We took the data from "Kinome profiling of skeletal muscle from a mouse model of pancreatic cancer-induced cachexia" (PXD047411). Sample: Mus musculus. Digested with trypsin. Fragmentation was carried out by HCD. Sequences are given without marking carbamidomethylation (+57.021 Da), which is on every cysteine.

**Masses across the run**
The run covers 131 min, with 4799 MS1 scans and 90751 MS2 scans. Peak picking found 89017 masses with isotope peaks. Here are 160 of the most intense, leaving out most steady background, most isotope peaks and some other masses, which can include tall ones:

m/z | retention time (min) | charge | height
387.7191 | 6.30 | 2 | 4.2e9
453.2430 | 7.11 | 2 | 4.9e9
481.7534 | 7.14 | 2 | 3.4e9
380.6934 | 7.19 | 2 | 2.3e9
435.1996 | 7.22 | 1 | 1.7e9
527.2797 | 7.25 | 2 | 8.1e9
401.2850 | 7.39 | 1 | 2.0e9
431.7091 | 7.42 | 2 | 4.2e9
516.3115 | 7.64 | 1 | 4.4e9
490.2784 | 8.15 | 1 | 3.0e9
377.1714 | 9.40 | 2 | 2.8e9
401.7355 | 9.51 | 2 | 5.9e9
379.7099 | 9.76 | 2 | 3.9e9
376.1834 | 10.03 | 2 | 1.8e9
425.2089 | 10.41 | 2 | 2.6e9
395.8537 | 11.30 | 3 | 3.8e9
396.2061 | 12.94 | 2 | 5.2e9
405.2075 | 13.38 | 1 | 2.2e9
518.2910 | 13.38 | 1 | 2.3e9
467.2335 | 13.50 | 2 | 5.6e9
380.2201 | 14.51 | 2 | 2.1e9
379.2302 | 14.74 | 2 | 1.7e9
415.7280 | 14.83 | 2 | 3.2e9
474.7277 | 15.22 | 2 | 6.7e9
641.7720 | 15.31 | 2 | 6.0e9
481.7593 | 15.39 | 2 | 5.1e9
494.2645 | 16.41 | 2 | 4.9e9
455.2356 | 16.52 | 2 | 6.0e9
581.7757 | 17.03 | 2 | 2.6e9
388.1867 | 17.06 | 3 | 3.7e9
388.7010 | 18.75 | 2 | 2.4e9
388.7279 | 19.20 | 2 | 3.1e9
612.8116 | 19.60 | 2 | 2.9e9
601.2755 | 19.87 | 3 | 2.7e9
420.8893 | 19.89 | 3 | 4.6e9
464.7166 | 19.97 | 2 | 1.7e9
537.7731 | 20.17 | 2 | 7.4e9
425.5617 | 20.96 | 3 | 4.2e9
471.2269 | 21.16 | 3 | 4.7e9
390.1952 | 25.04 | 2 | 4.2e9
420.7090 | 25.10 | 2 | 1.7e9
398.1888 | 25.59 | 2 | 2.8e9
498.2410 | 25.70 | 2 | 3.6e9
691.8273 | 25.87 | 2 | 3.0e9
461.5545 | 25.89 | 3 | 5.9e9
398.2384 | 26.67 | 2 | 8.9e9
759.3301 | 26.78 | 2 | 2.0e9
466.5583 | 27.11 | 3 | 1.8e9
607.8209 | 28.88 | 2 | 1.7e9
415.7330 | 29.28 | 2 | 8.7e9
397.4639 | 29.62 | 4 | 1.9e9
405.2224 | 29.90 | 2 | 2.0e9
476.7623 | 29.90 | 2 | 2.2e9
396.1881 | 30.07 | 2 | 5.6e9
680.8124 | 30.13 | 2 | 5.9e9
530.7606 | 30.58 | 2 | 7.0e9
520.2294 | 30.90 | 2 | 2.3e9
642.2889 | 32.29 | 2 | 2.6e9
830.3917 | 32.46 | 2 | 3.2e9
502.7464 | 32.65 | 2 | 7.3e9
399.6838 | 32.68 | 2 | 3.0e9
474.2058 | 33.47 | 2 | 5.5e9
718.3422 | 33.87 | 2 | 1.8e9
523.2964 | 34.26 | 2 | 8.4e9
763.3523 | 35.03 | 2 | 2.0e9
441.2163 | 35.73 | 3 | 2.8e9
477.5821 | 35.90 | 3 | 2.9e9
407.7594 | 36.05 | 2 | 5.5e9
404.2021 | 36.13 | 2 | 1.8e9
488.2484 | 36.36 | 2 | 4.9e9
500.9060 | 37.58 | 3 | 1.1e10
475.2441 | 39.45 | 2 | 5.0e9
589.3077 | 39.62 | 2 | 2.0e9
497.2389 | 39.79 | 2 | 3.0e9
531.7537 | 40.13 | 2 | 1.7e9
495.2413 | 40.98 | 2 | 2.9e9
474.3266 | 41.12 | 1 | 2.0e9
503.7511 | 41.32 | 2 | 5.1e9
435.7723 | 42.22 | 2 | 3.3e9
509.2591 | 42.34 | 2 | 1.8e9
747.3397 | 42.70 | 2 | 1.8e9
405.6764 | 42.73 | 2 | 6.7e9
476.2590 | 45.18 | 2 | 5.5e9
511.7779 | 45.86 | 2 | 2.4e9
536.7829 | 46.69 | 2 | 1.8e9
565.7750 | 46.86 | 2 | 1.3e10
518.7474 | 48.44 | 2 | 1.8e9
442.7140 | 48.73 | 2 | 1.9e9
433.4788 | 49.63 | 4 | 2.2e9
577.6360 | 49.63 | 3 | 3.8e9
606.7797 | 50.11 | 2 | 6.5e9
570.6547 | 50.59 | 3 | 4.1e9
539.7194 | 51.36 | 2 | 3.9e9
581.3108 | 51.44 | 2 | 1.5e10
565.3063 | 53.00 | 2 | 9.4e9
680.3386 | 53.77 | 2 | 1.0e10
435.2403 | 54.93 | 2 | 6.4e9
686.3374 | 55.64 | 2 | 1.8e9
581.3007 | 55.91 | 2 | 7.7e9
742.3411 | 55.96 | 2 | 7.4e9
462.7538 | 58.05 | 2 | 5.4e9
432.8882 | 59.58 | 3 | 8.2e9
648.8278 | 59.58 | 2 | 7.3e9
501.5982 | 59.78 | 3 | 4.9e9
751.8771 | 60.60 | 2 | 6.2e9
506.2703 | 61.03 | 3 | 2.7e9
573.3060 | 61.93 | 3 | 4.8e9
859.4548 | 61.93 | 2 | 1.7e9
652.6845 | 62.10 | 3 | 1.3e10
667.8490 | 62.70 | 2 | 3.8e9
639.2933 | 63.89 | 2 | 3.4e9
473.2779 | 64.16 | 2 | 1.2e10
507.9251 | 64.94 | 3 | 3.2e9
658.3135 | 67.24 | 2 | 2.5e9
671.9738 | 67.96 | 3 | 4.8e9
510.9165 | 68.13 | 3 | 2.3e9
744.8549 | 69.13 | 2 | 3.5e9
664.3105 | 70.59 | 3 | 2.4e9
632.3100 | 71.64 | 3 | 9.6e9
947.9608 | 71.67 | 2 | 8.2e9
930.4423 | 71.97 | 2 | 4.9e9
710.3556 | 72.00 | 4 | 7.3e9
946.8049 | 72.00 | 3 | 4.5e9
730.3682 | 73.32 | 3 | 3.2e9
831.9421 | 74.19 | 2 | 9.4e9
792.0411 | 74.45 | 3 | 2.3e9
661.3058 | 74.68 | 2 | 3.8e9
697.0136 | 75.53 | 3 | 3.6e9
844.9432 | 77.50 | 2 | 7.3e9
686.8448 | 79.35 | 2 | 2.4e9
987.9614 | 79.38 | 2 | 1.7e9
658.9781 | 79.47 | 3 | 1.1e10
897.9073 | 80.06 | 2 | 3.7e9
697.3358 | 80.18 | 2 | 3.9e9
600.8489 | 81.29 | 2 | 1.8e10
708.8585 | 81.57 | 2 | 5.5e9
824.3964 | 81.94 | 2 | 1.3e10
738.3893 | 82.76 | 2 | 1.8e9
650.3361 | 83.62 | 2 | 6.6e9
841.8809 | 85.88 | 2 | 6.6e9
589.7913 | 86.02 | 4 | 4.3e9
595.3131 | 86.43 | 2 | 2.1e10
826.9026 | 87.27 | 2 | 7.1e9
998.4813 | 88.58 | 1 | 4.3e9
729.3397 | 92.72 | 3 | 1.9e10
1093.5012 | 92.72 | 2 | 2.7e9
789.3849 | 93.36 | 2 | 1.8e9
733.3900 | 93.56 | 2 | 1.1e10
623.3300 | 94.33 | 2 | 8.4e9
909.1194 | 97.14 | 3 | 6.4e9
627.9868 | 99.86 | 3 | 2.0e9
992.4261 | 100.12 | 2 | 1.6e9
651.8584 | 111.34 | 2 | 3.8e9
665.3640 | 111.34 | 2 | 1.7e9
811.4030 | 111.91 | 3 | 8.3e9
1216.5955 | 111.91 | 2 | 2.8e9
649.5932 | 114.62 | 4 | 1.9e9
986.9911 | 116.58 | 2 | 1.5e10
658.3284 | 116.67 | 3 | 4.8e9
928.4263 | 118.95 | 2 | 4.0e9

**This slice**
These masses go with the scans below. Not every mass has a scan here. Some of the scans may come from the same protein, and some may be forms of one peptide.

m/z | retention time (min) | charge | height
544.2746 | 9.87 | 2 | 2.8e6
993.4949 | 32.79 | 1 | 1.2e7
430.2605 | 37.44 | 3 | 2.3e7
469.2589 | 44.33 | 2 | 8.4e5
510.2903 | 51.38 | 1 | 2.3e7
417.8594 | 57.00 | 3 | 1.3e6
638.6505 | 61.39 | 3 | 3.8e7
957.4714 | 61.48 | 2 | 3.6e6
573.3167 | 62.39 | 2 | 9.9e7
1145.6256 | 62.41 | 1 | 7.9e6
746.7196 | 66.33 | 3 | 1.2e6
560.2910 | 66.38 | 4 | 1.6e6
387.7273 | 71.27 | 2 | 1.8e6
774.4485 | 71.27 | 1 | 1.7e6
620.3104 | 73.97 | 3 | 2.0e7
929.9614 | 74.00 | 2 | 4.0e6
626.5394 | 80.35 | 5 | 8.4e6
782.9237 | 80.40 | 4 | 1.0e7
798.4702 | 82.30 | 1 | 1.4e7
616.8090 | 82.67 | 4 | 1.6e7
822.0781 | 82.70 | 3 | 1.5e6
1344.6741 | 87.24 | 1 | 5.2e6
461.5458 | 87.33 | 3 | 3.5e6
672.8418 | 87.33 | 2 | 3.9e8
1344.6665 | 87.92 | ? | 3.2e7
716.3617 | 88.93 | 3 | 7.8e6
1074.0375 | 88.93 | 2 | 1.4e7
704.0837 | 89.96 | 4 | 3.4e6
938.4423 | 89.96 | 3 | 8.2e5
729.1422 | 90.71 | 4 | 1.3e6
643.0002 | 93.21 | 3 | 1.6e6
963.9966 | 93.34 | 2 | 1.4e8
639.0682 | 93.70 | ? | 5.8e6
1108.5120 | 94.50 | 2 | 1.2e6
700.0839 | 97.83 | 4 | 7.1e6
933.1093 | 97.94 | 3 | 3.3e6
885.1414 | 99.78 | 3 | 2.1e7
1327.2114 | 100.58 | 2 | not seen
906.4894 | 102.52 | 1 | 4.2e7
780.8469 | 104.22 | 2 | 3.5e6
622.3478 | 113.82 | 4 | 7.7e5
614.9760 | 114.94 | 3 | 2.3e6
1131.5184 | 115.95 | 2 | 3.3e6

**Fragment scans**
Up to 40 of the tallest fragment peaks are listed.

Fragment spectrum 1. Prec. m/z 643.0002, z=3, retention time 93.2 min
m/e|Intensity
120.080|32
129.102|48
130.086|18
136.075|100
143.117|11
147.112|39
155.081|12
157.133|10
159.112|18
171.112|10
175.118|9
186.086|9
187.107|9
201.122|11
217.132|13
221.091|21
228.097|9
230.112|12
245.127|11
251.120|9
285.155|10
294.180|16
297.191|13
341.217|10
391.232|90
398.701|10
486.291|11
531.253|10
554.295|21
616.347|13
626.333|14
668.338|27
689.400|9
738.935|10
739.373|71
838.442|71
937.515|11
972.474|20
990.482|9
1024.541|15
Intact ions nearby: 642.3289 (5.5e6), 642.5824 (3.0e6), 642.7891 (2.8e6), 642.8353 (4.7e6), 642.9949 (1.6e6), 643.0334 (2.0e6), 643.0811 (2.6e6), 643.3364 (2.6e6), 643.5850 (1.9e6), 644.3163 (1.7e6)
Identified fragments: y1 +K = 147.112 | y2 +F = 294.180 | y3 +P = 391.232 | y4 +Y = 554.295 | y5 +N = 668.338 | y6 +A = 739.373 | y7 +V = 838.442 | y8 +V = 937.515 | y9 +S = 1024.541 | b2 +YG = 221.091 | b6 = 531.253 | b11 = 990.482 | y1-H2O = 129.102 | y1-NH3 = 130.086 | b7-H2O = 626.333 | b11-H2O = 972.474 | internal GI-CO = 143.117 | internal GP = 155.081 | internal SV-CO = 159.112 | internal GI = 171.112 | internal AN = 186.086 | internal SV = 187.107 | internal PF-CO = 217.132 | internal PF = 245.127 | internal VAN = 285.155 | immonium F = 120.080 | immonium Y = 136.075
Assignment: YGVGPGITSASVVANYPFK [0.99]

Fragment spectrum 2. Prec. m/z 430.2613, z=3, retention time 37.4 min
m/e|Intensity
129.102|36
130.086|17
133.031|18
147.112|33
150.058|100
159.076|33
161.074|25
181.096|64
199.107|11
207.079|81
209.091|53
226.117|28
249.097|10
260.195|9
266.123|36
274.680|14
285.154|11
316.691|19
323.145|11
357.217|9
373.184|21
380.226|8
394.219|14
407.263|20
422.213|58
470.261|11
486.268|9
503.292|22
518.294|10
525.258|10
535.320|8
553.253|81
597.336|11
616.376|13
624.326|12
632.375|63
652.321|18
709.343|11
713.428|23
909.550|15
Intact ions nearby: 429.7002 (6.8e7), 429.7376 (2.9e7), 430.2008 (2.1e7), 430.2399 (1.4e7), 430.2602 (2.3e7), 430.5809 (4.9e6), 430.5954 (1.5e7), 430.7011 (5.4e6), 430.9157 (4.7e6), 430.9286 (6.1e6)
Identified fragments: y4 = 503.292 | y5 +L = 616.376 | y6 +P = 713.428 | y6 2+ = 357.217 | y8 +PV = 909.550 | b4 = 380.226 | y4-NH3 = 486.268
Assignment: PPGKPVPLNITR [0.85]

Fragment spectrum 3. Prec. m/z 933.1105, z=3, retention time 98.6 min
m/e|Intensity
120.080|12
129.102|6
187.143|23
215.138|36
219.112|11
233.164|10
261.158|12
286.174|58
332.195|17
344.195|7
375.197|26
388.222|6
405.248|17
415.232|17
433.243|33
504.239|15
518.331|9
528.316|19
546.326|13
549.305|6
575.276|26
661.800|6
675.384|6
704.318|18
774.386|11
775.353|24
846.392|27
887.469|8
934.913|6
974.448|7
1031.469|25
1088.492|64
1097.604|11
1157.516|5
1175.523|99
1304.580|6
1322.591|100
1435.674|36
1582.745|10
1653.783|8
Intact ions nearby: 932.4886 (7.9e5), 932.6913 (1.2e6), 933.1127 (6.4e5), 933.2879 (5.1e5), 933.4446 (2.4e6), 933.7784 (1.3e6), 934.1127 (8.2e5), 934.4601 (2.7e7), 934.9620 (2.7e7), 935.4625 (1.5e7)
Identified fragments: y6 = 774.386 | y7 +L = 887.469 | y9 +PI = 1097.604 | y9 2+ = 549.305
Assignment: DSMTISWHEPLSDGGSPILGYHIER [0.60]

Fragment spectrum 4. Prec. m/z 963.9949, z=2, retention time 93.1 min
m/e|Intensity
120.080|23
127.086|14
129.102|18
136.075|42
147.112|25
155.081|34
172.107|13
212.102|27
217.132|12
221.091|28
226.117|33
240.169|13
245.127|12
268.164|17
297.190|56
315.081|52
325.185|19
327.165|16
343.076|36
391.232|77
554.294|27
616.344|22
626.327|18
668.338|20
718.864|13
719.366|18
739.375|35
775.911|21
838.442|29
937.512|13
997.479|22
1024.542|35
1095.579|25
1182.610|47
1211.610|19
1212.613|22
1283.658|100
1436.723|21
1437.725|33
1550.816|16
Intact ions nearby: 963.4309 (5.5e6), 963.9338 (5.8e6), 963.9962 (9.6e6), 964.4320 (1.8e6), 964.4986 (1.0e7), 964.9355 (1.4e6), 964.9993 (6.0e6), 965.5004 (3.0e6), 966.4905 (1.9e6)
The same neutral mass as scan 1, in a different charge state and at about the same time. The peaks in common include scan 1's y1, y3, y4, y5, y6, y7, y8 and y9.
Identified fragments: y1 +K = 147.112 | y3 +PF = 391.232 | y4 +Y = 554.294 | y5 +N = 668.338 | y6 +A = 739.375 | y7 +V = 838.442 | y8 +V = 937.512 | y9 +S = 1024.542 | y10 +A = 1095.579 | y11 +S = 1182.610 | y12 +T = 1283.658 | y15 +PGI = 1550.816 | y15 2+ = 775.911 | b2 +YG = 221.091 | y1-H2O = 129.102 | b7-H2O = 626.327 | internal GP-CO = 127.086 | internal GP = 155.081 | internal GPG = 212.102 | internal PF-CO = 217.132 | internal PF = 245.127 | internal PGI = 268.164 | internal GPGI = 325.185 | immonium F = 120.080 | immonium Y = 136.075
Assignment: YGVGPGITSASVVANYPFK [0.99]

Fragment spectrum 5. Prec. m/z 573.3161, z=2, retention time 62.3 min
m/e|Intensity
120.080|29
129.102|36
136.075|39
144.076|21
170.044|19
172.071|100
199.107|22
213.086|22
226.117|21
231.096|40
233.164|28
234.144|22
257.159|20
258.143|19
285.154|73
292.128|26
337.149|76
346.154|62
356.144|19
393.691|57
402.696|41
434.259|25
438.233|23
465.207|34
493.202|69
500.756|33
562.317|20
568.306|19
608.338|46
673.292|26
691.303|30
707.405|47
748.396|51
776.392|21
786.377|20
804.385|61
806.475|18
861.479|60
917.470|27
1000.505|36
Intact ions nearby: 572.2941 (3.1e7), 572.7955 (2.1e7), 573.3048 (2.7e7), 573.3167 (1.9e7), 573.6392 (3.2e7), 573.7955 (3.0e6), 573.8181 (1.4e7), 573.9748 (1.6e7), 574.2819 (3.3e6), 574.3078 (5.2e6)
Identified fragments: y2 +SK = 234.144 | y4 +TV = 434.259 | y5 +Q = 562.317 | y6 +W = 748.396 | y7 +L = 861.479 | b2 +NG = 172.071 | b3 +I = 285.154 | y1-H2O = 129.102 | a2 = 144.076 | a3 = 257.159
Assignment: NGILWQTVSK [0.99]
Looks chimeric with: NKDPLNETVVGLYQK, charge 3, m/z 573.30; its peaks: y3 = 438.233 | b5 = 568.306 | y5 = 608.338 | y6 = 707.405 | y7 = 806.475

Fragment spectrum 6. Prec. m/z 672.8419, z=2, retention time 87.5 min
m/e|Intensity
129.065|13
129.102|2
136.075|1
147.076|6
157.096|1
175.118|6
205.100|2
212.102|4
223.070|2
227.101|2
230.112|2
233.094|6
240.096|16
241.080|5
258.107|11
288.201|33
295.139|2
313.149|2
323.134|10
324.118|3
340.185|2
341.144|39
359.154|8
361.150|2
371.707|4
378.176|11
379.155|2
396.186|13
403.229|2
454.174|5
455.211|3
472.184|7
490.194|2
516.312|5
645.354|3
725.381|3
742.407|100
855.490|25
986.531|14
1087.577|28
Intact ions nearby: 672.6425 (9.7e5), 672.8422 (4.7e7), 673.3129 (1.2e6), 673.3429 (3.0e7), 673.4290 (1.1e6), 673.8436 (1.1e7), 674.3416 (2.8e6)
Identified fragments: y1 +R = 175.118 | y2 +L = 288.201 | y3 +D = 403.229 | y4 +L = 516.312 | y5 +E = 645.354 | y6 +P = 742.407 | y6 2+ = 371.707 | y7 +L = 855.490 | y8 +M = 986.531 | y9 +T = 1087.577 | b2 +EQ = 258.107 | b3 +T = 359.154 | b4 +M = 490.194 | y6-NH3 = 725.381 | b2-H2O = 240.096 | b2-NH3 = 241.080 | b3-H2O = 341.144 | b4-H2O = 472.184 | a2 = 230.112 | internal TM-CO = 205.100 | internal PE = 227.101 | internal TM = 233.094 | internal LPE = 340.185 | internal QTM = 361.150 | internal PELD = 455.211
Assignment: EQTMLPELDLR [0.99]

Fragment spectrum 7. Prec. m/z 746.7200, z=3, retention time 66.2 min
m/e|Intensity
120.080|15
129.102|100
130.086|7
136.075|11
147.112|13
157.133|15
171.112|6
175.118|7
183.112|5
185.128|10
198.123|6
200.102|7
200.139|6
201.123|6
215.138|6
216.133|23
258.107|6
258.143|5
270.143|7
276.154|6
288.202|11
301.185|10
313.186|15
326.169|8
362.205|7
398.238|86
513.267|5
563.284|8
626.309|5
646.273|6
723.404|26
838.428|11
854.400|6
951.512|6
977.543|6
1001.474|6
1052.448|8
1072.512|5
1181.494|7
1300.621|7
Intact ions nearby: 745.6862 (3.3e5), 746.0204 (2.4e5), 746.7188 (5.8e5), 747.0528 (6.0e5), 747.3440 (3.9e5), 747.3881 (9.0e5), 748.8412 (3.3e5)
Identified fragments: y1 +K = 147.112 | y3 +PG = 301.185 | y4 +P = 398.238 | y5 +D = 513.267 | y7 +PI = 723.404 | y7 2+ = 362.205 | y8 +D = 838.428 | y9 +L = 951.512 | b2 +SK = 216.133 | b3 +P = 313.186 | y1-H2O = 129.102 | y1-NH3 = 130.086 | b2-H2O = 198.123 | internal AL-CO = 157.133 | internal AL = 185.128 | internal LDP = 326.169 | internal PSKPSE = 626.309 | immonium F = 120.080
Assignment: SKPSKPSEPMFALDPIDPPGK [0.90]

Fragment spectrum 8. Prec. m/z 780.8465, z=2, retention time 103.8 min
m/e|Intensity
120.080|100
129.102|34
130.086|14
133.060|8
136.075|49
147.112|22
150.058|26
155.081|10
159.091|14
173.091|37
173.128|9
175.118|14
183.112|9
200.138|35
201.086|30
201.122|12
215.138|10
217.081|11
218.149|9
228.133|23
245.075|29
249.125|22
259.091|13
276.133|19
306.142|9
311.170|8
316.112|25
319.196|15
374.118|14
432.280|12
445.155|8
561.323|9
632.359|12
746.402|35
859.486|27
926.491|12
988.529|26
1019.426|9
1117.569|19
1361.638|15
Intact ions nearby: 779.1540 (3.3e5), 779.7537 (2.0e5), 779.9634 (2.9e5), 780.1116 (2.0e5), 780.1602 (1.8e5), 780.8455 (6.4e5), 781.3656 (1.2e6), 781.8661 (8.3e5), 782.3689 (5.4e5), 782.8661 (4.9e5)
Identified fragments: y1 +M = 150.058 | y2 +V = 249.125 | b2 +NL = 228.133 | b3-H2O = 311.170 | b9-H2O = 1019.426 | a2 = 200.138 | internal EGE = 316.112 | internal EGEE = 445.155 | immonium F = 120.080 | immonium Y = 136.075
Assignment: NLTEGEEYTFQVM [0.60]

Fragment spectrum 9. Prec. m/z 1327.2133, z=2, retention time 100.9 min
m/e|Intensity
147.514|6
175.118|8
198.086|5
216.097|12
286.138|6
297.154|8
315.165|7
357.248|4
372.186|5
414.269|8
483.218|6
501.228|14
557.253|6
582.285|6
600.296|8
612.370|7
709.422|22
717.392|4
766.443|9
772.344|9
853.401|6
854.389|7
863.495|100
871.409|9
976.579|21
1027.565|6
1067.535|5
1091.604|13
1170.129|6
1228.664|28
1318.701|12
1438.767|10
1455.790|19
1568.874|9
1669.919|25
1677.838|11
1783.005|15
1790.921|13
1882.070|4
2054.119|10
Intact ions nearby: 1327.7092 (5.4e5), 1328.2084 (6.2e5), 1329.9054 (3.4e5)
Identified fragments: y3 +PIK = 357.248 | y4 +G = 414.269 | y6 +PT = 612.370 | y7 +P = 709.422 | y8 +G = 766.443 | y9 +P = 863.495 | y10 +I = 976.579 | y11 +D = 1091.604 | y12 +H = 1228.664 | y14 +QV = 1455.790 | y15 +I = 1568.874 | y16 +T = 1669.919 | y17 +I = 1783.005 | y18 +V = 1882.070 | y20 +GD = 2054.119 | y20 2+ = 1027.565 | y23 2+ +GEV = 1170.129 | b2 +NT = 216.097 | b3 +V = 315.165 | b4 +G = 372.186 | b5 +E = 501.228 | b6 +V = 600.296 | b8 +GD = 772.344 | b9 +V = 871.409 | b16 = 1677.838 | b17 +I = 1790.921 | y14-NH3 = 1438.767 | b2-H2O = 198.086 | b3-H2O = 297.154 | b5-H2O = 483.218 | b6-H2O = 582.285 | b9-H2O = 853.401 | b9-NH3 = 854.389 | b11-H2O = 1067.535 | precursor-NH3 2+ = 1318.701 | internal VGE = 286.138
Assignment: NTVGEVGDVITIQVHDIPGPPTGPIK [0.99]

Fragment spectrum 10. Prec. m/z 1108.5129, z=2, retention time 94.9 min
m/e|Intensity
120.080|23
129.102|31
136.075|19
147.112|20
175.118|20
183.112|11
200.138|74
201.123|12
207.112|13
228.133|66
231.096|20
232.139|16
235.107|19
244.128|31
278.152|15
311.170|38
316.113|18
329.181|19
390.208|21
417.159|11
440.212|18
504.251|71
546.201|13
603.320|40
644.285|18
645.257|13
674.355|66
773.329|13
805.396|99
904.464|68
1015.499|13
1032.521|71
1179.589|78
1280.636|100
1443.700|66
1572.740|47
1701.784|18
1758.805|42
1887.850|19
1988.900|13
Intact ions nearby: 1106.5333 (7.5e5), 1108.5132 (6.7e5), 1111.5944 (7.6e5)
Identified fragments: y1 +R = 175.118 | y2 +G = 232.139 | y4 +SA = 390.208 | y5 +N = 504.251 | y6 +V = 603.320 | y7 +A = 674.355 | y8 +M = 805.396 | y9 +V = 904.464 | y10 +Q = 1032.521 | y11 +F = 1179.589 | y12 +T = 1280.636 | y13 +Y = 1443.700 | y14 +E = 1572.740 | y15 +E = 1701.784 | y16 +G = 1758.805 | y17 +E = 1887.850 | y18 +T = 1988.900 | b2 +NL = 228.133 | b3 +T = 329.181 | b6 +EGE = 644.285 | b7 +E = 773.329 | y10-NH3 = 1015.499 | b3-H2O = 311.170 | b4-H2O = 440.212 | a2 = 200.138 | internal TE = 231.096 | internal EGE = 316.113 | internal TEGE = 417.159 | immonium F = 120.080 | immonium Y = 136.075
Assignment: NLTEGEEYTFQVMAVNSAGR [0.99]

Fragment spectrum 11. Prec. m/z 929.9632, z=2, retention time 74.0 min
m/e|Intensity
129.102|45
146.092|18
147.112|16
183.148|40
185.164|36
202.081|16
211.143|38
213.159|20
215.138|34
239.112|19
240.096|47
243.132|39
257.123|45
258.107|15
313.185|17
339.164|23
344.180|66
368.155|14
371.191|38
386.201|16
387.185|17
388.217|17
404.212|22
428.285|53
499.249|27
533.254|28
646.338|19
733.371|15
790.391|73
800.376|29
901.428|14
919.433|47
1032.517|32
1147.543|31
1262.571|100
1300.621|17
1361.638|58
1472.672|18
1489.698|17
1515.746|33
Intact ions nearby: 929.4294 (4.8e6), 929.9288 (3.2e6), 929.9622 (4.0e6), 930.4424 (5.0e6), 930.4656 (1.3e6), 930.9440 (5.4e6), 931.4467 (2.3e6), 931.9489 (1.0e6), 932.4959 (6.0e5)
Identified fragments: nothing assigned
Assignment: none found

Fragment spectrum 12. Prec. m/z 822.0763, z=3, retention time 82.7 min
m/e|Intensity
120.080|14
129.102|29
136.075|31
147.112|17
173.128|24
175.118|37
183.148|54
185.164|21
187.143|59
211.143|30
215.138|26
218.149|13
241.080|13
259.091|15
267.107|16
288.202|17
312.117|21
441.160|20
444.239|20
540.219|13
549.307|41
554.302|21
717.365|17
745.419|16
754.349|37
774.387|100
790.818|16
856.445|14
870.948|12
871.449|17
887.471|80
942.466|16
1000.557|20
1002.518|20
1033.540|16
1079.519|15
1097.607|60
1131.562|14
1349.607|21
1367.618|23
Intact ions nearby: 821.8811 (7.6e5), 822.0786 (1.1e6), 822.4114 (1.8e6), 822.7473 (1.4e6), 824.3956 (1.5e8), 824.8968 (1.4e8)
Identified fragments: y1 +R = 175.118 | y4 +HIE = 554.302 | y5 +Y = 717.365 | y6 +G = 774.387 | y7 +L = 887.471 | y7 2+ = 444.239 | y8 +I = 1000.557 | y9 +P = 1097.607 | y9 2+ = 549.307 | b2 +TI = 215.138 | b6 = 754.349 | b13 = 1367.618 | b13-H2O = 1349.607 | a2 = 187.143 | internal PL-CO = 183.148 | internal PL = 211.143 | internal HE = 267.107 | internal SWHE = 540.219 | immonium Y = 136.075
Assignment: TISWHEPLSDGGSPILGYHIER [0.90]

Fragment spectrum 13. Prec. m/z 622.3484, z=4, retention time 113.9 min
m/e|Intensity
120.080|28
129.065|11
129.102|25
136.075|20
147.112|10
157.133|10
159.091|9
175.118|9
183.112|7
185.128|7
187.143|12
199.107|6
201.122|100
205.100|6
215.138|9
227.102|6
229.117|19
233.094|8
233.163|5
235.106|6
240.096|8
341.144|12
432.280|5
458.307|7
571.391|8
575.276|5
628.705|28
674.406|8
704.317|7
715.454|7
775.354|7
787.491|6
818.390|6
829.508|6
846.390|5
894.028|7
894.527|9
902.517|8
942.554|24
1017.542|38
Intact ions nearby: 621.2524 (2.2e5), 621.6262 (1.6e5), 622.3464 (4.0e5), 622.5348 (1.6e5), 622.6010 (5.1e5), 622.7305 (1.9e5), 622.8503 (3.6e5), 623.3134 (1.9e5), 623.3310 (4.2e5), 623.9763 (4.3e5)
Identified fragments: y1 +R = 175.118 | y4 +VIA = 458.307 | y5 +L = 571.391 | y12 2+ = 715.454 | y14 2+ +LD = 829.508 | y15 2+ +E = 894.028 | y16 2+ +P = 942.554 | y16 3+ = 628.705 | b2-H2O = 240.096 | b3-H2O = 341.144 | immonium Y = 136.075 | y15 2+ isotope = 894.527
Assignment: EQTMLPELDLRGIYQKLVIAR [0.90]

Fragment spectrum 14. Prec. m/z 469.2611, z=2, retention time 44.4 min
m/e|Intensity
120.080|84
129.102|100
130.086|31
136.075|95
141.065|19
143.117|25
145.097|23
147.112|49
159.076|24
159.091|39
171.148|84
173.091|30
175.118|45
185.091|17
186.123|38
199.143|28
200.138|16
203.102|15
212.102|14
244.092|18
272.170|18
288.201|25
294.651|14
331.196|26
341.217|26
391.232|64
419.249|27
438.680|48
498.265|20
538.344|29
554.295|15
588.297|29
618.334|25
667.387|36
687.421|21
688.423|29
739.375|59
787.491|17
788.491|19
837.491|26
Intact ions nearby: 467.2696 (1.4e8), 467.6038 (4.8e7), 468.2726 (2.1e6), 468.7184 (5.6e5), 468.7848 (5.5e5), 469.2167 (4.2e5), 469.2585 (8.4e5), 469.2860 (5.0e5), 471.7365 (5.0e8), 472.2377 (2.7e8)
Against scan 4, the neutral mass is about 989.47 Da lighter. Recurring here: scan 4's y1, y3, y4 and y6.
Identified fragments: y1 +K = 147.112 | y3 +PF = 391.232 | y4 +Y = 554.295 | y6 +AN = 739.375 | b2 +VV = 199.143 | y1-H2O = 129.102 | y1-NH3 = 130.086 | a2 = 171.148 | immonium F = 120.080 | immonium Y = 136.075
Assignment: VVANYPFK [0.98]

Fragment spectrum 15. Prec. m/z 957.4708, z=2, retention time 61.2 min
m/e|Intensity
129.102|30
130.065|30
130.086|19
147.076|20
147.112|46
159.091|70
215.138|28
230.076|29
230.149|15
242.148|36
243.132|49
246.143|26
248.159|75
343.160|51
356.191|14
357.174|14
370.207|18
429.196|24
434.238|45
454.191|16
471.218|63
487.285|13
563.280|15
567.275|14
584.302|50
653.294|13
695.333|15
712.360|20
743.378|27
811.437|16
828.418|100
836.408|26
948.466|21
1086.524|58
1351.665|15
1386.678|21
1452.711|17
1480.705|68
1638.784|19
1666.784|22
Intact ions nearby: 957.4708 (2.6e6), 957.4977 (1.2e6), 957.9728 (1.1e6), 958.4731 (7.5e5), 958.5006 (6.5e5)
Identified fragments: y1 +K = 147.112 | y2 +T = 248.159 | y3 +W = 434.238 | y4 +E = 563.280 | y9 = 1086.524 | y12 +SGR = 1386.678 | y13 2+ +V = 743.378 | y15 2+ +AD = 836.408 | b2 +LE = 243.132 | b4 +AD = 429.196 | b8 = 828.418 | b13 = 1351.665 | b14 +E = 1480.705 | b15 +W = 1666.784 | y1-H2O = 129.102 | y1-NH3 = 130.086 | y2-H2O = 230.149 | a2 = 215.138 | a14 = 1452.711 | a15 = 1638.784 | precursor-H2O 2+ = 948.466 | internal PPPTME = 653.294 | immonium W = 159.091
Assignment: LEADVSGRPPPTMEWTK [0.99]

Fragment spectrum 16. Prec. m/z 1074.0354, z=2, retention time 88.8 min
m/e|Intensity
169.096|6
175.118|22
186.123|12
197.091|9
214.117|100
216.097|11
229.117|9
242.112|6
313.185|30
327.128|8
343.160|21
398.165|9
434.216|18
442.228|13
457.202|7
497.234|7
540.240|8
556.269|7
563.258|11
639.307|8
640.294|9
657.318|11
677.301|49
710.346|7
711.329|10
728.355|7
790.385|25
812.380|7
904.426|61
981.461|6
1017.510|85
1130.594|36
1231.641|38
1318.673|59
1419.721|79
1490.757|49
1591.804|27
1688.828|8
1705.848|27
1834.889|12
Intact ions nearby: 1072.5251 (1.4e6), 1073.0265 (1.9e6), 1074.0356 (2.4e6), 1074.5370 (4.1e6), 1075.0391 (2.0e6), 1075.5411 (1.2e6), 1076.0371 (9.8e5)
Identified fragments: y1 +R = 175.118 | y3 +CV = 434.216 | y4 +E = 563.258 | y5 +N = 677.301 | y6 +I = 790.385 | y7 +N = 904.426 | y8 +L = 1017.510 | y9 +I = 1130.594 | y10 +T = 1231.641 | y11 +S = 1318.673 | y12 +T = 1419.721 | y13 +A = 1490.757 | y14 +T = 1591.804 | y15 +N = 1705.848 | y16 +E = 1834.889 | b2 +VN = 214.117 | b3 +V = 313.185 | b4 +E = 442.228 | b5 +N = 556.269 | b6 +T = 657.318 | b7 +A = 728.355 | y15-NH3 = 1688.828 | b2-NH3 = 197.091 | b6-H2O = 639.307 | b6-NH3 = 640.294 | b7-H2O = 710.346 | b7-NH3 = 711.329 | b8-NH3 = 812.380 | a2 = 186.123 | internal NT = 216.097 | internal VE = 229.117 | internal NVE = 343.160 | internal NVEN = 457.202
Assignment: VNVENTATSTILNINECVR [0.99]

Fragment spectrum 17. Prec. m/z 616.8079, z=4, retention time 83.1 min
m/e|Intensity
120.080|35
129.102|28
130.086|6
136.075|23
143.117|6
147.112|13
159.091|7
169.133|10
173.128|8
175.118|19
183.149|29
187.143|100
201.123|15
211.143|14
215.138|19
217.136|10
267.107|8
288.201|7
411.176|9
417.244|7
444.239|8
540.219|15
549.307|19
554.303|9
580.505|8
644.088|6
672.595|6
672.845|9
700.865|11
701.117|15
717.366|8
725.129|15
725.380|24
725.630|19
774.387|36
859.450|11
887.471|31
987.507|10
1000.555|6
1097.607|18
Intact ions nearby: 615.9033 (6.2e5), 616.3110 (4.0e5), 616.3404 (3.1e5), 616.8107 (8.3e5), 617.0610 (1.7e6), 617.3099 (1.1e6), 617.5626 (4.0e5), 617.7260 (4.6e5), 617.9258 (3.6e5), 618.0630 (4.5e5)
Same neutral mass as scan 12, in a different charge state and at about the same time. Recurring here: scan 12's y4, y5, y6, y7, y7 2+, y8, y9 and y9 2+.
Identified fragments: y1 +R = 175.118 | y3 +IE = 417.244 | y4 +H = 554.303 | y5 +Y = 717.366 | y6 +G = 774.387 | y7 +L = 887.471 | y7 2+ = 444.239 | y8 +I = 1000.555 | y9 +P = 1097.607 | y9 2+ = 549.307 | b2 +TI = 215.138 | a2 = 187.143 | internal IS-CO = 173.128 | internal PL-CO = 183.149 | internal IS = 201.123 | internal PL = 211.143 | internal HE = 267.107 | internal SWH = 411.176 | internal SWHE = 540.219 | immonium Y = 136.075 | immonium W = 159.091
Assignment: TISWHEPLSDGGSPILGYHIER [0.90]

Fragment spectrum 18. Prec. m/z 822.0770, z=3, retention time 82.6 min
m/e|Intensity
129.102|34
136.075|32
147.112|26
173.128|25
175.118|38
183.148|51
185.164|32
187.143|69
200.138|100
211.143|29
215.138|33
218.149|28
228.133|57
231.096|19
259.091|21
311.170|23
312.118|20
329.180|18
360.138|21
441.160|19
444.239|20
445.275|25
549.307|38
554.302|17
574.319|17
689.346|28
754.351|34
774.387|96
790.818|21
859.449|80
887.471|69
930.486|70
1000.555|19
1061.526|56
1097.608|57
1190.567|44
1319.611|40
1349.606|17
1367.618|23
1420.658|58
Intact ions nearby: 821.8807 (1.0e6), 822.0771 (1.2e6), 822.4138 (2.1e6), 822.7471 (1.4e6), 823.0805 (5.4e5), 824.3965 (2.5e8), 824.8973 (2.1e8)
The same precursor as scan 12 and at about the same time. Shared peaks include scan 12's y1, y4, y6, y7, y7 2+, y8, y9 and y9 2+.
Identified fragments: y1 +R = 175.118 | y4 +HIE = 554.302 | y6 +GY = 774.387 | y7 +L = 887.471 | y7 2+ = 444.239 | y8 +I = 1000.555 | y9 +P = 1097.608 | y9 2+ = 549.307 | b2 +TI = 215.138 | b6 = 754.351 | b13 = 1367.618 | b13-H2O = 1349.606 | a2 = 187.143 | immonium Y = 136.075
Assignment: TISWHEPLSDGGSPILGYHIER [0.90]

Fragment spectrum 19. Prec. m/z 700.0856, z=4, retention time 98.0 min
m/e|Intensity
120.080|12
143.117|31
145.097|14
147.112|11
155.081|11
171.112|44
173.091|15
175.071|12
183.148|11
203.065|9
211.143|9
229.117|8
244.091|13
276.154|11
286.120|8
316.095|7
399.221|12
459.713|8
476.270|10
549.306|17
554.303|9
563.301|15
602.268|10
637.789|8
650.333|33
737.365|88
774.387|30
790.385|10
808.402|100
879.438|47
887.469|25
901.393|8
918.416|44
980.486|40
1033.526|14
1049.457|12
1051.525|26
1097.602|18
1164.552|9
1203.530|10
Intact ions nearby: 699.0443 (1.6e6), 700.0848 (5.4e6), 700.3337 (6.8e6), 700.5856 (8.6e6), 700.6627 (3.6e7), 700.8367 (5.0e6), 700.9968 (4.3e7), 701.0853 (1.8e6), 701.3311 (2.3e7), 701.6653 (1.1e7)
Relative to scan 18, this peptide measures about 333.10 Da heavier. Shared peaks include that scan's y4, y6, y7, y9 and y9 2+.
Identified fragments: y4 = 554.303 | y6 +GY = 774.387 | y7 +L = 887.469 | y9 +PI = 1097.602 | y9 2+ = 549.306 | b2 +DS = 203.065 | y18-NH3 2+ = 980.486 | b3-H2O = 316.095 | a2 = 175.071
Assignment: DSMTISWHEPLSDGGSPILGYHIER [0.60]

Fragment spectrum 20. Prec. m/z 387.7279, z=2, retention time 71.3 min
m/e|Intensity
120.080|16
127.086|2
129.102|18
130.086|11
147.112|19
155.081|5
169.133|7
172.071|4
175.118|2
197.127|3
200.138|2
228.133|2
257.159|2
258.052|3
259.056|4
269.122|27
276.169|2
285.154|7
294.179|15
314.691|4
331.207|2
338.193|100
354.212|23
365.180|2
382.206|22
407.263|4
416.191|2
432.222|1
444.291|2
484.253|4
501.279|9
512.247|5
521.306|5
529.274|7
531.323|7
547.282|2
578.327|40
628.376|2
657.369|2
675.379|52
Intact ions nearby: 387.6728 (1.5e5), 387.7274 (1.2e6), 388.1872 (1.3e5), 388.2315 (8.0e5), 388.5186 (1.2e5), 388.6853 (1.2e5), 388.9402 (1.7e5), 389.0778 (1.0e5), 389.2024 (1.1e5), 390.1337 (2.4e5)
Identified fragments: y1 +K = 147.112 | y2 +F = 294.179 | y3 +I = 407.263 | y4 +N = 521.306 | y5 +G = 578.327 | y6 +P = 675.379 | y6 2+ = 338.193 | b2 +VP = 197.127 | y1-H2O = 129.102 | y1-NH3 = 130.086 | y2-H2O = 276.169 | a2 = 169.133 | internal PG-CO = 127.086 | internal PG = 155.081 | internal GN = 172.071 | internal NI-CO = 200.138 | internal NI = 228.133 | internal PGN = 269.122 | internal GNI = 285.154 | internal PGNI = 382.206 | internal GNIF = 432.222 | internal PGNIF = 529.274 | immonium F = 120.080
Assignment: VPGNIFK [0.99]

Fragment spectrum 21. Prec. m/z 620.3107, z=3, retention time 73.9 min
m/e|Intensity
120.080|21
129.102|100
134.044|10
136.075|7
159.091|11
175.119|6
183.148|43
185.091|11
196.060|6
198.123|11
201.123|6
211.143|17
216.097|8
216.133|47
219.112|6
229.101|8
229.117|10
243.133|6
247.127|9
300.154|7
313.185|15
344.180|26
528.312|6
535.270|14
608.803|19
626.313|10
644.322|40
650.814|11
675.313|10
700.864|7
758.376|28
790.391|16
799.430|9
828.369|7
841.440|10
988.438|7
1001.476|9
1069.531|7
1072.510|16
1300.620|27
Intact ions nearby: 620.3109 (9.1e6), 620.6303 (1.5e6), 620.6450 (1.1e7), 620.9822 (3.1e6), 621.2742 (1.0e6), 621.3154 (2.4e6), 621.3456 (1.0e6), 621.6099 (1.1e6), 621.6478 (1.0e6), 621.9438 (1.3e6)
Against scan 7, this peptide measures about 379.23 Da lighter. Recurring here: scan 7's b2 and b3. Moved by the same mass: scan 7's y5 to 134.044 (y1 here), y7 to 344.180 (y3 here).
Identified fragments: y1 +D = 134.044 | y2 +I = 247.127 | y3 +P = 344.180 | y7 = 790.391 | b2 +SK = 216.133 | b3 +P = 313.185 | b5 +SK = 528.312 | b8 +PSE = 841.440 | b10 +PM = 1069.531 | b10 2+ = 535.270 | b11 2+ +F = 608.803 | b12 2+ +A = 644.322 | b13 2+ +L = 700.864 | b14 2+ +D = 758.376 | y2-H2O = 229.117 | b2-H2O = 198.123 | internal PI-CO = 183.148 | internal PS = 185.091 | internal PI = 211.143 | internal FA = 219.112 | internal PM = 229.101 | internal ALD = 300.154 | internal PSKPSE = 626.313 | internal PMFALD = 675.313 | immonium F = 120.080
Assignment: SKPSKPSEPMFALDPID [0.99]

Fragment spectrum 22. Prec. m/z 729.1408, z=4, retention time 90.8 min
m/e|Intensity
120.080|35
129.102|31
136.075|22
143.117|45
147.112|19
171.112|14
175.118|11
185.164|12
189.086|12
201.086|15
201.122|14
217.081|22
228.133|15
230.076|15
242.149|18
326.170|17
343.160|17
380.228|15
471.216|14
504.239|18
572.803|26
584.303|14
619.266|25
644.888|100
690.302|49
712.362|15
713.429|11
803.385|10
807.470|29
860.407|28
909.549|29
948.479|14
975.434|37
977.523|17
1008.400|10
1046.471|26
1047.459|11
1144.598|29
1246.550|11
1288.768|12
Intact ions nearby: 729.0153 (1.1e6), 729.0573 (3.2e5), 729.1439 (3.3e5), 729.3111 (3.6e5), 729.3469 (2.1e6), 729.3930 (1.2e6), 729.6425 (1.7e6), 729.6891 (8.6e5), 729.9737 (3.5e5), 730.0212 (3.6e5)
Identified fragments: y1 +R = 175.118 | y6 = 713.429 | y8 +PV = 909.549 | y12 = 1288.768 | y12 2+ = 644.888 | y15 2+ +PID = 807.470 | internal LDP = 326.170 | internal PPGK = 380.228 | immonium F = 120.080
Assignment: PSKPSEPMFALDPIDPPGKPVPLNITR [0.60]

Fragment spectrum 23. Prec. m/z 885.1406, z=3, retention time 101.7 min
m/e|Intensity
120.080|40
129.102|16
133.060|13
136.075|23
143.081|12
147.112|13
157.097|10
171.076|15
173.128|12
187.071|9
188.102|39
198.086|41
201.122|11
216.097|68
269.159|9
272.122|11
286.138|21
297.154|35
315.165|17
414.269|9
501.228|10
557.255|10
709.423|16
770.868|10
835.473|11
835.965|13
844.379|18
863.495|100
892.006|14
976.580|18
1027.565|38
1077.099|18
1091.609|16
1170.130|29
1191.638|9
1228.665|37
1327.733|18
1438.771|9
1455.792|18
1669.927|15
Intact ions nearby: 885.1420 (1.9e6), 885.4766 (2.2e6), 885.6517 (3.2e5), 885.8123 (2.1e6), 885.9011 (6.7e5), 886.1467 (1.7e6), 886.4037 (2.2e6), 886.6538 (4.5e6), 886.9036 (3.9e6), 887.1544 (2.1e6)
Same neutral mass as scan 9, at another charge. The peaks in common include scan 9's y9, y10, y11, y12, y14, y16, y20 2+ and y23 2+.
Identified fragments: y1 +K = 147.112 | y4 +GPI = 414.269 | y7 +PPT = 709.423 | y9 +PG = 863.495 | y10 +I = 976.580 | y11 +D = 1091.609 | y12 +H = 1228.665 | y13 +V = 1327.733 | y14 +Q = 1455.792 | y16 +TI = 1669.927 | y16 2+ = 835.473 | y17 2+ +I = 892.006 | y20 2+ +GDV = 1027.565 | y21 2+ +V = 1077.099 | y23 2+ +GE = 1170.130 | b2 +NT = 216.097 | b3 +V = 315.165 | b5 +GE = 501.228 | y1-H2O = 129.102 | y14-NH3 = 1438.771 | b2-H2O = 198.086 | b3-H2O = 297.154 | a2 = 188.102 | internal VG = 157.097 | internal TV-CO = 173.128 | internal GE = 187.071 | internal TV = 201.122 | internal VGD = 272.122 | internal VGE = 286.138
Assignment: NTVGEVGDVITIQVHDIPGPPTGPIK [0.99]

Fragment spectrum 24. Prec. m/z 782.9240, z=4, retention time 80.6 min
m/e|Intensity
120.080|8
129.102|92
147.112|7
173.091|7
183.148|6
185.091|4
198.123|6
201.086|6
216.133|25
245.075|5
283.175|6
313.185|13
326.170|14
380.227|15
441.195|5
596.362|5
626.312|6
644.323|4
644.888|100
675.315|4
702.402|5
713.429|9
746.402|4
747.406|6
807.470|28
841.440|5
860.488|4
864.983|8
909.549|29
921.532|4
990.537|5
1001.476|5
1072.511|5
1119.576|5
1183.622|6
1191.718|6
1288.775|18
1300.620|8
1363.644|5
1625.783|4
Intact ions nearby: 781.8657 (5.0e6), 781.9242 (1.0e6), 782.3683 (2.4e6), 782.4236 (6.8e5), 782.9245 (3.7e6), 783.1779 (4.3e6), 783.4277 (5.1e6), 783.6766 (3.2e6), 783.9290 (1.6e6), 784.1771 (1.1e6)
Compared with scan 7, this peptide measures about 890.53 Da heavier. Recurring here: that scan's b2 and b3. Shifted by that mass, divided by the ion's charge: scan 7's y3 to 1191.718 (y11 here), y4 to 1288.775 (y12 here), y7 2+ to 807.470 (y15 2+ here).
Identified fragments: y6 = 713.429 | y8 +PV = 909.549 | y11 +PGK = 1191.718 | y11 2+ = 596.362 | y12 +P = 1288.775 | y12 2+ = 644.888 | y13 2+ +D = 702.402 | y15 2+ +PI = 807.470 | y16 2+ +D = 864.983 | y17 2+ +L = 921.532 | b2 +SK = 216.133 | b3 +P = 313.185 | b8 = 841.440 | b12 2+ = 644.323 | b2-H2O = 198.123 | internal PS = 185.091 | internal PGK = 283.175 | internal LDP = 326.170 | internal PPGK = 380.227 | internal DPID = 441.195 | internal PSKPSE = 626.312 | internal PMFALD = 675.315 | immonium F = 120.080
Assignment: SKPSKPSEPMFALDPIDPPGKPVPLNITR [0.90]

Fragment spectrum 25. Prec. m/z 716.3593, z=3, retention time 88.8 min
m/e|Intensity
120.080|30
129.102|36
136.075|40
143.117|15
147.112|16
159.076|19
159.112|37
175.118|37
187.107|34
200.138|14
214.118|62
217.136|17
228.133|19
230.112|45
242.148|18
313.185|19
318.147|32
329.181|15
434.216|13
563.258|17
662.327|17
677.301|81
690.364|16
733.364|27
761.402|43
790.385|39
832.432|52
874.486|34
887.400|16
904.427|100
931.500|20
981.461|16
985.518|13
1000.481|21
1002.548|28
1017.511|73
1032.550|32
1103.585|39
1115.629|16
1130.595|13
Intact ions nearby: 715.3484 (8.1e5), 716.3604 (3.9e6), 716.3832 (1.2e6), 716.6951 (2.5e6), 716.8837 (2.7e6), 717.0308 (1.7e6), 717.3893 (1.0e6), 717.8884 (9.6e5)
The same neutral mass as scan 16, in a different charge state and at about the same time. Recurring here: scan 16's y1, y3, y4, y5, y6, y7, y8 and y9.
Identified fragments: y1 +R = 175.118 | y3 +CV = 434.216 | y4 +E = 563.258 | y5 +N = 677.301 | y6 +I = 790.385 | y7 +N = 904.427 | y8 +L = 1017.511 | y9 +I = 1130.595 | b2 +VN = 214.118 | b3 +V = 313.185 | y7-NH3 = 887.400 | y8-NH3 = 1000.481
Assignment: VNVENTATSTILNINECVR [0.99]
Looks chimeric with: SVMLQIAATELEK, charge 2, m/z 716.89; its peaks: y1 = 147.112 | b2 = 187.107 | b3 = 318.147 | y6 = 690.364 | y7 = 761.402 | y8 = 874.486 | y9 = 1002.548 | y10 = 1115.629

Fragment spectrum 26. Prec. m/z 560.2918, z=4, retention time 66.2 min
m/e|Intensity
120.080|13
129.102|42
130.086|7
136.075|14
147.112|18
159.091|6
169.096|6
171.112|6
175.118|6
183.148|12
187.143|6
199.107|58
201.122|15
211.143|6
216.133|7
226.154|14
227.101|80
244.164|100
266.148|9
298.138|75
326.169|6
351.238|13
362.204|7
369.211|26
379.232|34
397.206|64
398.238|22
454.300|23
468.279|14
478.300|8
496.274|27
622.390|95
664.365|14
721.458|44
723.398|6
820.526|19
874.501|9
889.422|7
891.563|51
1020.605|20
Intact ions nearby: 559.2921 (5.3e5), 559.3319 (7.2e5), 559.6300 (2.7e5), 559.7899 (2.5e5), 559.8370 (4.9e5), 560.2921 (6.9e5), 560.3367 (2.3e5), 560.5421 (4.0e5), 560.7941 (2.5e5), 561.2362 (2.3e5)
The same neutral mass as scan 7, at another charge and at about the same time. The peaks in common include that scan's b2, y1, y4, y7 and y7 2+.
Identified fragments: y1 +K = 147.112 | y4 +PPG = 398.238 | y7 +PID = 723.398 | y7 2+ = 362.204 | b2 +SK = 216.133 | y1-H2O = 129.102 | y1-NH3 = 130.086 | b2-NH3 = 199.107 | immonium F = 120.080
Assignment: SKPSKPSEPMFALDPIDPPGK [0.60]

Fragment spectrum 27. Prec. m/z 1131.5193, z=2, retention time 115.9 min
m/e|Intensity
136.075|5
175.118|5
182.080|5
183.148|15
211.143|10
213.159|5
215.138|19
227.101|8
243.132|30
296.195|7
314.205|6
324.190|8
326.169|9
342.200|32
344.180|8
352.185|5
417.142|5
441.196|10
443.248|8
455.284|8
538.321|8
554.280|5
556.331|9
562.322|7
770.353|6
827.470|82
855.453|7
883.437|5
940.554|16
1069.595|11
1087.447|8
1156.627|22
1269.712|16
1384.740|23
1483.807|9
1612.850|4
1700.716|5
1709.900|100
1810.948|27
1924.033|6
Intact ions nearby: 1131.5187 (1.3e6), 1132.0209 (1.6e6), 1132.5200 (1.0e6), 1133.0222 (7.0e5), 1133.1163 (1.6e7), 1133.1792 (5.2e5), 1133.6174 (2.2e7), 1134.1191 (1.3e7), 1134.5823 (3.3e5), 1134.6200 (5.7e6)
Identified fragments: y1 +Y = 182.080 | y3 +LG = 352.185 | y5 +PI = 562.322 | b9 = 1087.447 | b16 = 1700.716 | b4-H2O = 417.142 | immonium Y = 136.075
Assignment: DSMTISWHEPLSDGGSPILGY [0.60]

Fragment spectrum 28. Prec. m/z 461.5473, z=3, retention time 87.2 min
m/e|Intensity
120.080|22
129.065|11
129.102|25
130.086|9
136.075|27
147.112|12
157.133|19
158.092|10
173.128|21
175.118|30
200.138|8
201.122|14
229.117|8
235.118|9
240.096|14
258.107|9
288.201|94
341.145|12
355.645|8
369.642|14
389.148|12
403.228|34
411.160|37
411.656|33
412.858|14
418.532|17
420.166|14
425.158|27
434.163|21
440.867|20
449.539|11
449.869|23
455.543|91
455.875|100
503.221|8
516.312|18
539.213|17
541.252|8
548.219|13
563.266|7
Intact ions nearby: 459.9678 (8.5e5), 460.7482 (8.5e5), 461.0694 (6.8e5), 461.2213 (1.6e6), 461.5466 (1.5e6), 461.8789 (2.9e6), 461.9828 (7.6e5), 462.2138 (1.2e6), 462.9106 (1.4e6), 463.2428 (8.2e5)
Relative to scan 6, this peptide measures about 37.95 Da heavier. Shared peaks include scan 6's b2, y1, y2, y3 and y4.
Identified fragments: y1 +R = 175.118 | y2 +L = 288.201 | y3 +D = 403.228 | y4 +L = 516.312 | y9 2+ = 563.266 | y10 3+ +Q = 418.532 | b2 +EQ = 258.107 | y1-NH3 = 158.092 | b2-H2O = 240.096 | b3-H2O = 341.145 | precursor-H2O 3+ = 455.543 | precursor-NH3 3+ = 455.875 | internal LD-CO = 201.122 | internal LD = 229.117
Assignment: EQTMLPELDLR + a calcium ion in place of two protons (+37.947 Da) (site open) [0.90]

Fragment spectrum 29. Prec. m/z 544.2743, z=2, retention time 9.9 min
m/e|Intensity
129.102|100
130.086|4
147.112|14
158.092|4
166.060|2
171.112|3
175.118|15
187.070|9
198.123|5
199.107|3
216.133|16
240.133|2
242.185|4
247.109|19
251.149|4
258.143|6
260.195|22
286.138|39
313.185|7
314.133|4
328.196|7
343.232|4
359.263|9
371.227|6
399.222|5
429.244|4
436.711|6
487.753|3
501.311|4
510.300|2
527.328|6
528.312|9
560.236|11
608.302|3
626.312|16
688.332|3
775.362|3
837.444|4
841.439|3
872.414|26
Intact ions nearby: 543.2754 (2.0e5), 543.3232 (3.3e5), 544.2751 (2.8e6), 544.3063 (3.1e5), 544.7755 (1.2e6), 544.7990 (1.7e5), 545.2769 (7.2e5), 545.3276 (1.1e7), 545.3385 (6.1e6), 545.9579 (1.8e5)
Relative to scan 21, this peptide measures about 771.38 Da lighter. Shared peaks include that scan's b2, b3, b5 and b8.
Identified fragments: y2 +PM = 247.109 | y5 +PSE = 560.236 | y6 +K = 688.332 | y7 +S = 775.362 | y8 +P = 872.414 | y8 2+ = 436.711 | b2 +SK = 216.133 | b3 +P = 313.185 | b5 +SK = 528.312 | b8 +PSE = 841.439 | b2-H2O = 198.123 | b2-NH3 = 199.107 | b5-H2O = 510.300 | internal PSE = 314.133 | internal PSKPSE = 626.312
Assignment: SKPSKPSEPM [0.99]

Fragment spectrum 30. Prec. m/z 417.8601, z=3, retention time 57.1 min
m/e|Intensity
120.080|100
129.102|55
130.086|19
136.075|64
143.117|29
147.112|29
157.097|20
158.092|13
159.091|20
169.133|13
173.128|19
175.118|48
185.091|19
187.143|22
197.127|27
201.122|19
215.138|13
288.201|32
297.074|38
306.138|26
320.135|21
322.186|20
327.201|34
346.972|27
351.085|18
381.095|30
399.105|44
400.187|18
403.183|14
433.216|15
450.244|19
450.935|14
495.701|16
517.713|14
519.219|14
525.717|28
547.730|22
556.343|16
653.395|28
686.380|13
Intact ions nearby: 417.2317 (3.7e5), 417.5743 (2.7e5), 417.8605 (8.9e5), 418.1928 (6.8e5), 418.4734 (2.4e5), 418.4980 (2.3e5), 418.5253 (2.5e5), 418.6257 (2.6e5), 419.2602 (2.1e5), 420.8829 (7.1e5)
Identified fragments: y1 +R = 175.118 | y2 +F = 322.186 | y3 +Q = 450.244 | y8 2+ = 519.219 | b2 +LT = 215.138 | y1-NH3 = 158.092 | y3-NH3 = 433.216 | b2-H2O = 197.127 | a2 = 187.143 | immonium F = 120.080 | immonium Y = 136.075
Assignment: LTTGVEYQFR with a calcium ion in place of two protons (+37.947 Da); the site is not settled [0.40]

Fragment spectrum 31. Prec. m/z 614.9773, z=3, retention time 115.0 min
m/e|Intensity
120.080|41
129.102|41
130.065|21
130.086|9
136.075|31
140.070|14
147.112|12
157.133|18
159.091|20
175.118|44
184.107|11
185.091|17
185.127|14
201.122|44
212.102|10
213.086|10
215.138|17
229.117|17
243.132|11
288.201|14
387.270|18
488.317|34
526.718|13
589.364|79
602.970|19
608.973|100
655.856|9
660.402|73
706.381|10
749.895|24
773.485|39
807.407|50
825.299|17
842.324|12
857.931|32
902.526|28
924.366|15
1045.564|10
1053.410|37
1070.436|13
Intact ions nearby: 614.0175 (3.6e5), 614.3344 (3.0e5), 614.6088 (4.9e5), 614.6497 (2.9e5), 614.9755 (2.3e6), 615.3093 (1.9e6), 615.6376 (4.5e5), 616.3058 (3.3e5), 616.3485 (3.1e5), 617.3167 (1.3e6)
Identified fragments: nothing assigned
Assignment: unknown

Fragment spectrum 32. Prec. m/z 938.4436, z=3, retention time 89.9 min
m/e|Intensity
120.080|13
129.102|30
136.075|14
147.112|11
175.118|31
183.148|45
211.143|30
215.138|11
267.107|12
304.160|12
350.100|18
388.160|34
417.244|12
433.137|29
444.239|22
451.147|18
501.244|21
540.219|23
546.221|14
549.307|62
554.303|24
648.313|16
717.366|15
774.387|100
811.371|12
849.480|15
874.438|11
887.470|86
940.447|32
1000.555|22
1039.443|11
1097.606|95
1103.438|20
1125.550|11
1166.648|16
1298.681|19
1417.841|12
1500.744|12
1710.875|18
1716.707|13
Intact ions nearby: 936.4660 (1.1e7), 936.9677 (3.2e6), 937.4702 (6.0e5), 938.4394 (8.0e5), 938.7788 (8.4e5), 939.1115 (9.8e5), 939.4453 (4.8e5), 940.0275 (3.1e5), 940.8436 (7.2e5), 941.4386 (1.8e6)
Compared with scan 18, the neutral mass is about 349.10 Da heavier. The peaks in common include that scan's y1, y4, y6, y7, y7 2+, y8, y9 and y9 2+. Moved by the same mass: that scan's b6 to 1103.438 (b9 here), b13 to 1716.707 (b16 here).
Identified fragments: y1 +R = 175.118 | y2 +E = 304.160 | y3 +I = 417.244 | y4 +H = 554.303 | y5 +Y = 717.366 | y6 +G = 774.387 | y7 +L = 887.470 | y7 2+ = 444.239 | y8 +I = 1000.555 | y9 +P = 1097.606 | y9 2+ = 549.307 | y12 +GGS = 1298.681 | y14 +SD = 1500.744 | y16 +PL = 1710.875 | y20 2+ = 1125.550 | b3 +DSM(ox) = 350.100 | b4 +T = 451.147 | b9 = 1103.438 | b16 = 1716.707 | b4-H2O = 433.137 | b5-H2O = 546.221 | b9-CH4SO = 1039.443 | internal PL-CO = 183.148 | internal PL = 211.143 | internal TI = 215.138 | internal HE = 267.107 | internal SWHE = 540.219 | immonium Y = 136.075
Assignment: DSM(ox)TISWHEPLSDGGSPILGYHIER [0.99]

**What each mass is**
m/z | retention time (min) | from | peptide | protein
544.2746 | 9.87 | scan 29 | SKPSKPSEPM | Ttn
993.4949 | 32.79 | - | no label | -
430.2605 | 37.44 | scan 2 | PPGKPVPLNITR | Ttn
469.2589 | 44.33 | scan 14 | VVANYPFK | Ttn
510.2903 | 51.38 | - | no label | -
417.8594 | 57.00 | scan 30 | LTTGVEYQFR plus a calcium ion in place of two protons (+37.947 Da), site not determined (only a guess) | Ttn, if the peptide is right
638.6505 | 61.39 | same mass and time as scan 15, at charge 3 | LEADVSGRPPPTMEWTK | Ttn
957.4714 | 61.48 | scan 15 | LEADVSGRPPPTMEWTK | Ttn
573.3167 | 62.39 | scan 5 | NGILWQTVSK | Ttn
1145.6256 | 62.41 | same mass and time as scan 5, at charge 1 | NGILWQTVSK | Ttn
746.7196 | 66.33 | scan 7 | SKPSKPSEPMFALDPIDPPGK | Ttn
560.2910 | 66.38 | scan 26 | SKPSKPSEPMFALDPIDPPGK (uncertain) | Ttn, if the peptide is right
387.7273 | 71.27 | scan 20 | VPGNIFK | Ttn
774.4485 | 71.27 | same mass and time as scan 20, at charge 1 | VPGNIFK | Ttn
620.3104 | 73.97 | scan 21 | SKPSKPSEPMFALDPID | Ttn
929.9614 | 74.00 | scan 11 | no label | -
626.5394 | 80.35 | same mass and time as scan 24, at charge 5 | SKPSKPSEPMFALDPIDPPGKPVPLNITR | Ttn
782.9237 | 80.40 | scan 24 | SKPSKPSEPMFALDPIDPPGKPVPLNITR | Ttn
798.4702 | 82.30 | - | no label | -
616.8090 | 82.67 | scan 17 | TISWHEPLSDGGSPILGYHIER | Ttn
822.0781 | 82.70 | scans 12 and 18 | TISWHEPLSDGGSPILGYHIER | Ttn
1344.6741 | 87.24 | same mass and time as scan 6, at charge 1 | EQTMLPELDLR | Ttn
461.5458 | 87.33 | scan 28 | EQTMLPELDLR with a calcium ion in place of two protons (+37.947 Da) (unlocalised) | Ttn
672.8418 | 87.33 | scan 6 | EQTMLPELDLR | Ttn
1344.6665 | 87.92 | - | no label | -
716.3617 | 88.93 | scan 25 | VNVENTATSTILNINECVR | Ttn
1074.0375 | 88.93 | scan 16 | VNVENTATSTILNINECVR | Ttn
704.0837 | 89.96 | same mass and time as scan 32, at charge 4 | DSM(ox)TISWHEPLSDGGSPILGYHIER | Ttn
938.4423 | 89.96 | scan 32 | DSM(ox)TISWHEPLSDGGSPILGYHIER | Ttn
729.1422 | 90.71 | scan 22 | PSKPSEPMFALDPIDPPGKPVPLNITR (uncertain) | Ttn, if the peptide is right
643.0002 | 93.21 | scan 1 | YGVGPGITSASVVANYPFK | Ttn
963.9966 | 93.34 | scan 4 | YGVGPGITSASVVANYPFK | Ttn
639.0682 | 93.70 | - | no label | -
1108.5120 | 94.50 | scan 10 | NLTEGEEYTFQVMAVNSAGR | Ttn
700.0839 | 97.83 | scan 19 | DSMTISWHEPLSDGGSPILGYHIER (uncertain) | Ttn, if the peptide is right
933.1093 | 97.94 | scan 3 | DSMTISWHEPLSDGGSPILGYHIER (uncertain) | Ttn, if the peptide is right
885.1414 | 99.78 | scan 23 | NTVGEVGDVITIQVHDIPGPPTGPIK | Ttn
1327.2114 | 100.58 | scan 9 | NTVGEVGDVITIQVHDIPGPPTGPIK | Ttn
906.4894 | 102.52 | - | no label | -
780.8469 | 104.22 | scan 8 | NLTEGEEYTFQVM (uncertain) | Ttn, if the peptide is right
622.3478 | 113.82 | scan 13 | EQTMLPELDLRGIYQKLVIAR | Ttn
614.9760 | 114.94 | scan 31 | no label | -
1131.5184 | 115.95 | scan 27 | DSMTISWHEPLSDGGSPILGY (uncertain) | Ttn, if the peptide is right

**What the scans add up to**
- Scans 1, 2, 4, 5, 6, 7, 9, 10, 12, 13, 14, 15, 16, 17, 18, 20, 21, 23, 24, 25, 28, 29 and 32: 17 peptides of Titin (Ttn, A2ASS6). These scans cover residues 22815-22834, 22847-22867, 22901-22919, 22931-22956, 23028-23046, 23062-23086, 23090-23099, 23102-23108, 23131-23159 and 23270-23286 of its 35213 residues. Scans 3, 8, 19, 22, 26, 27 and 30 may belong here too.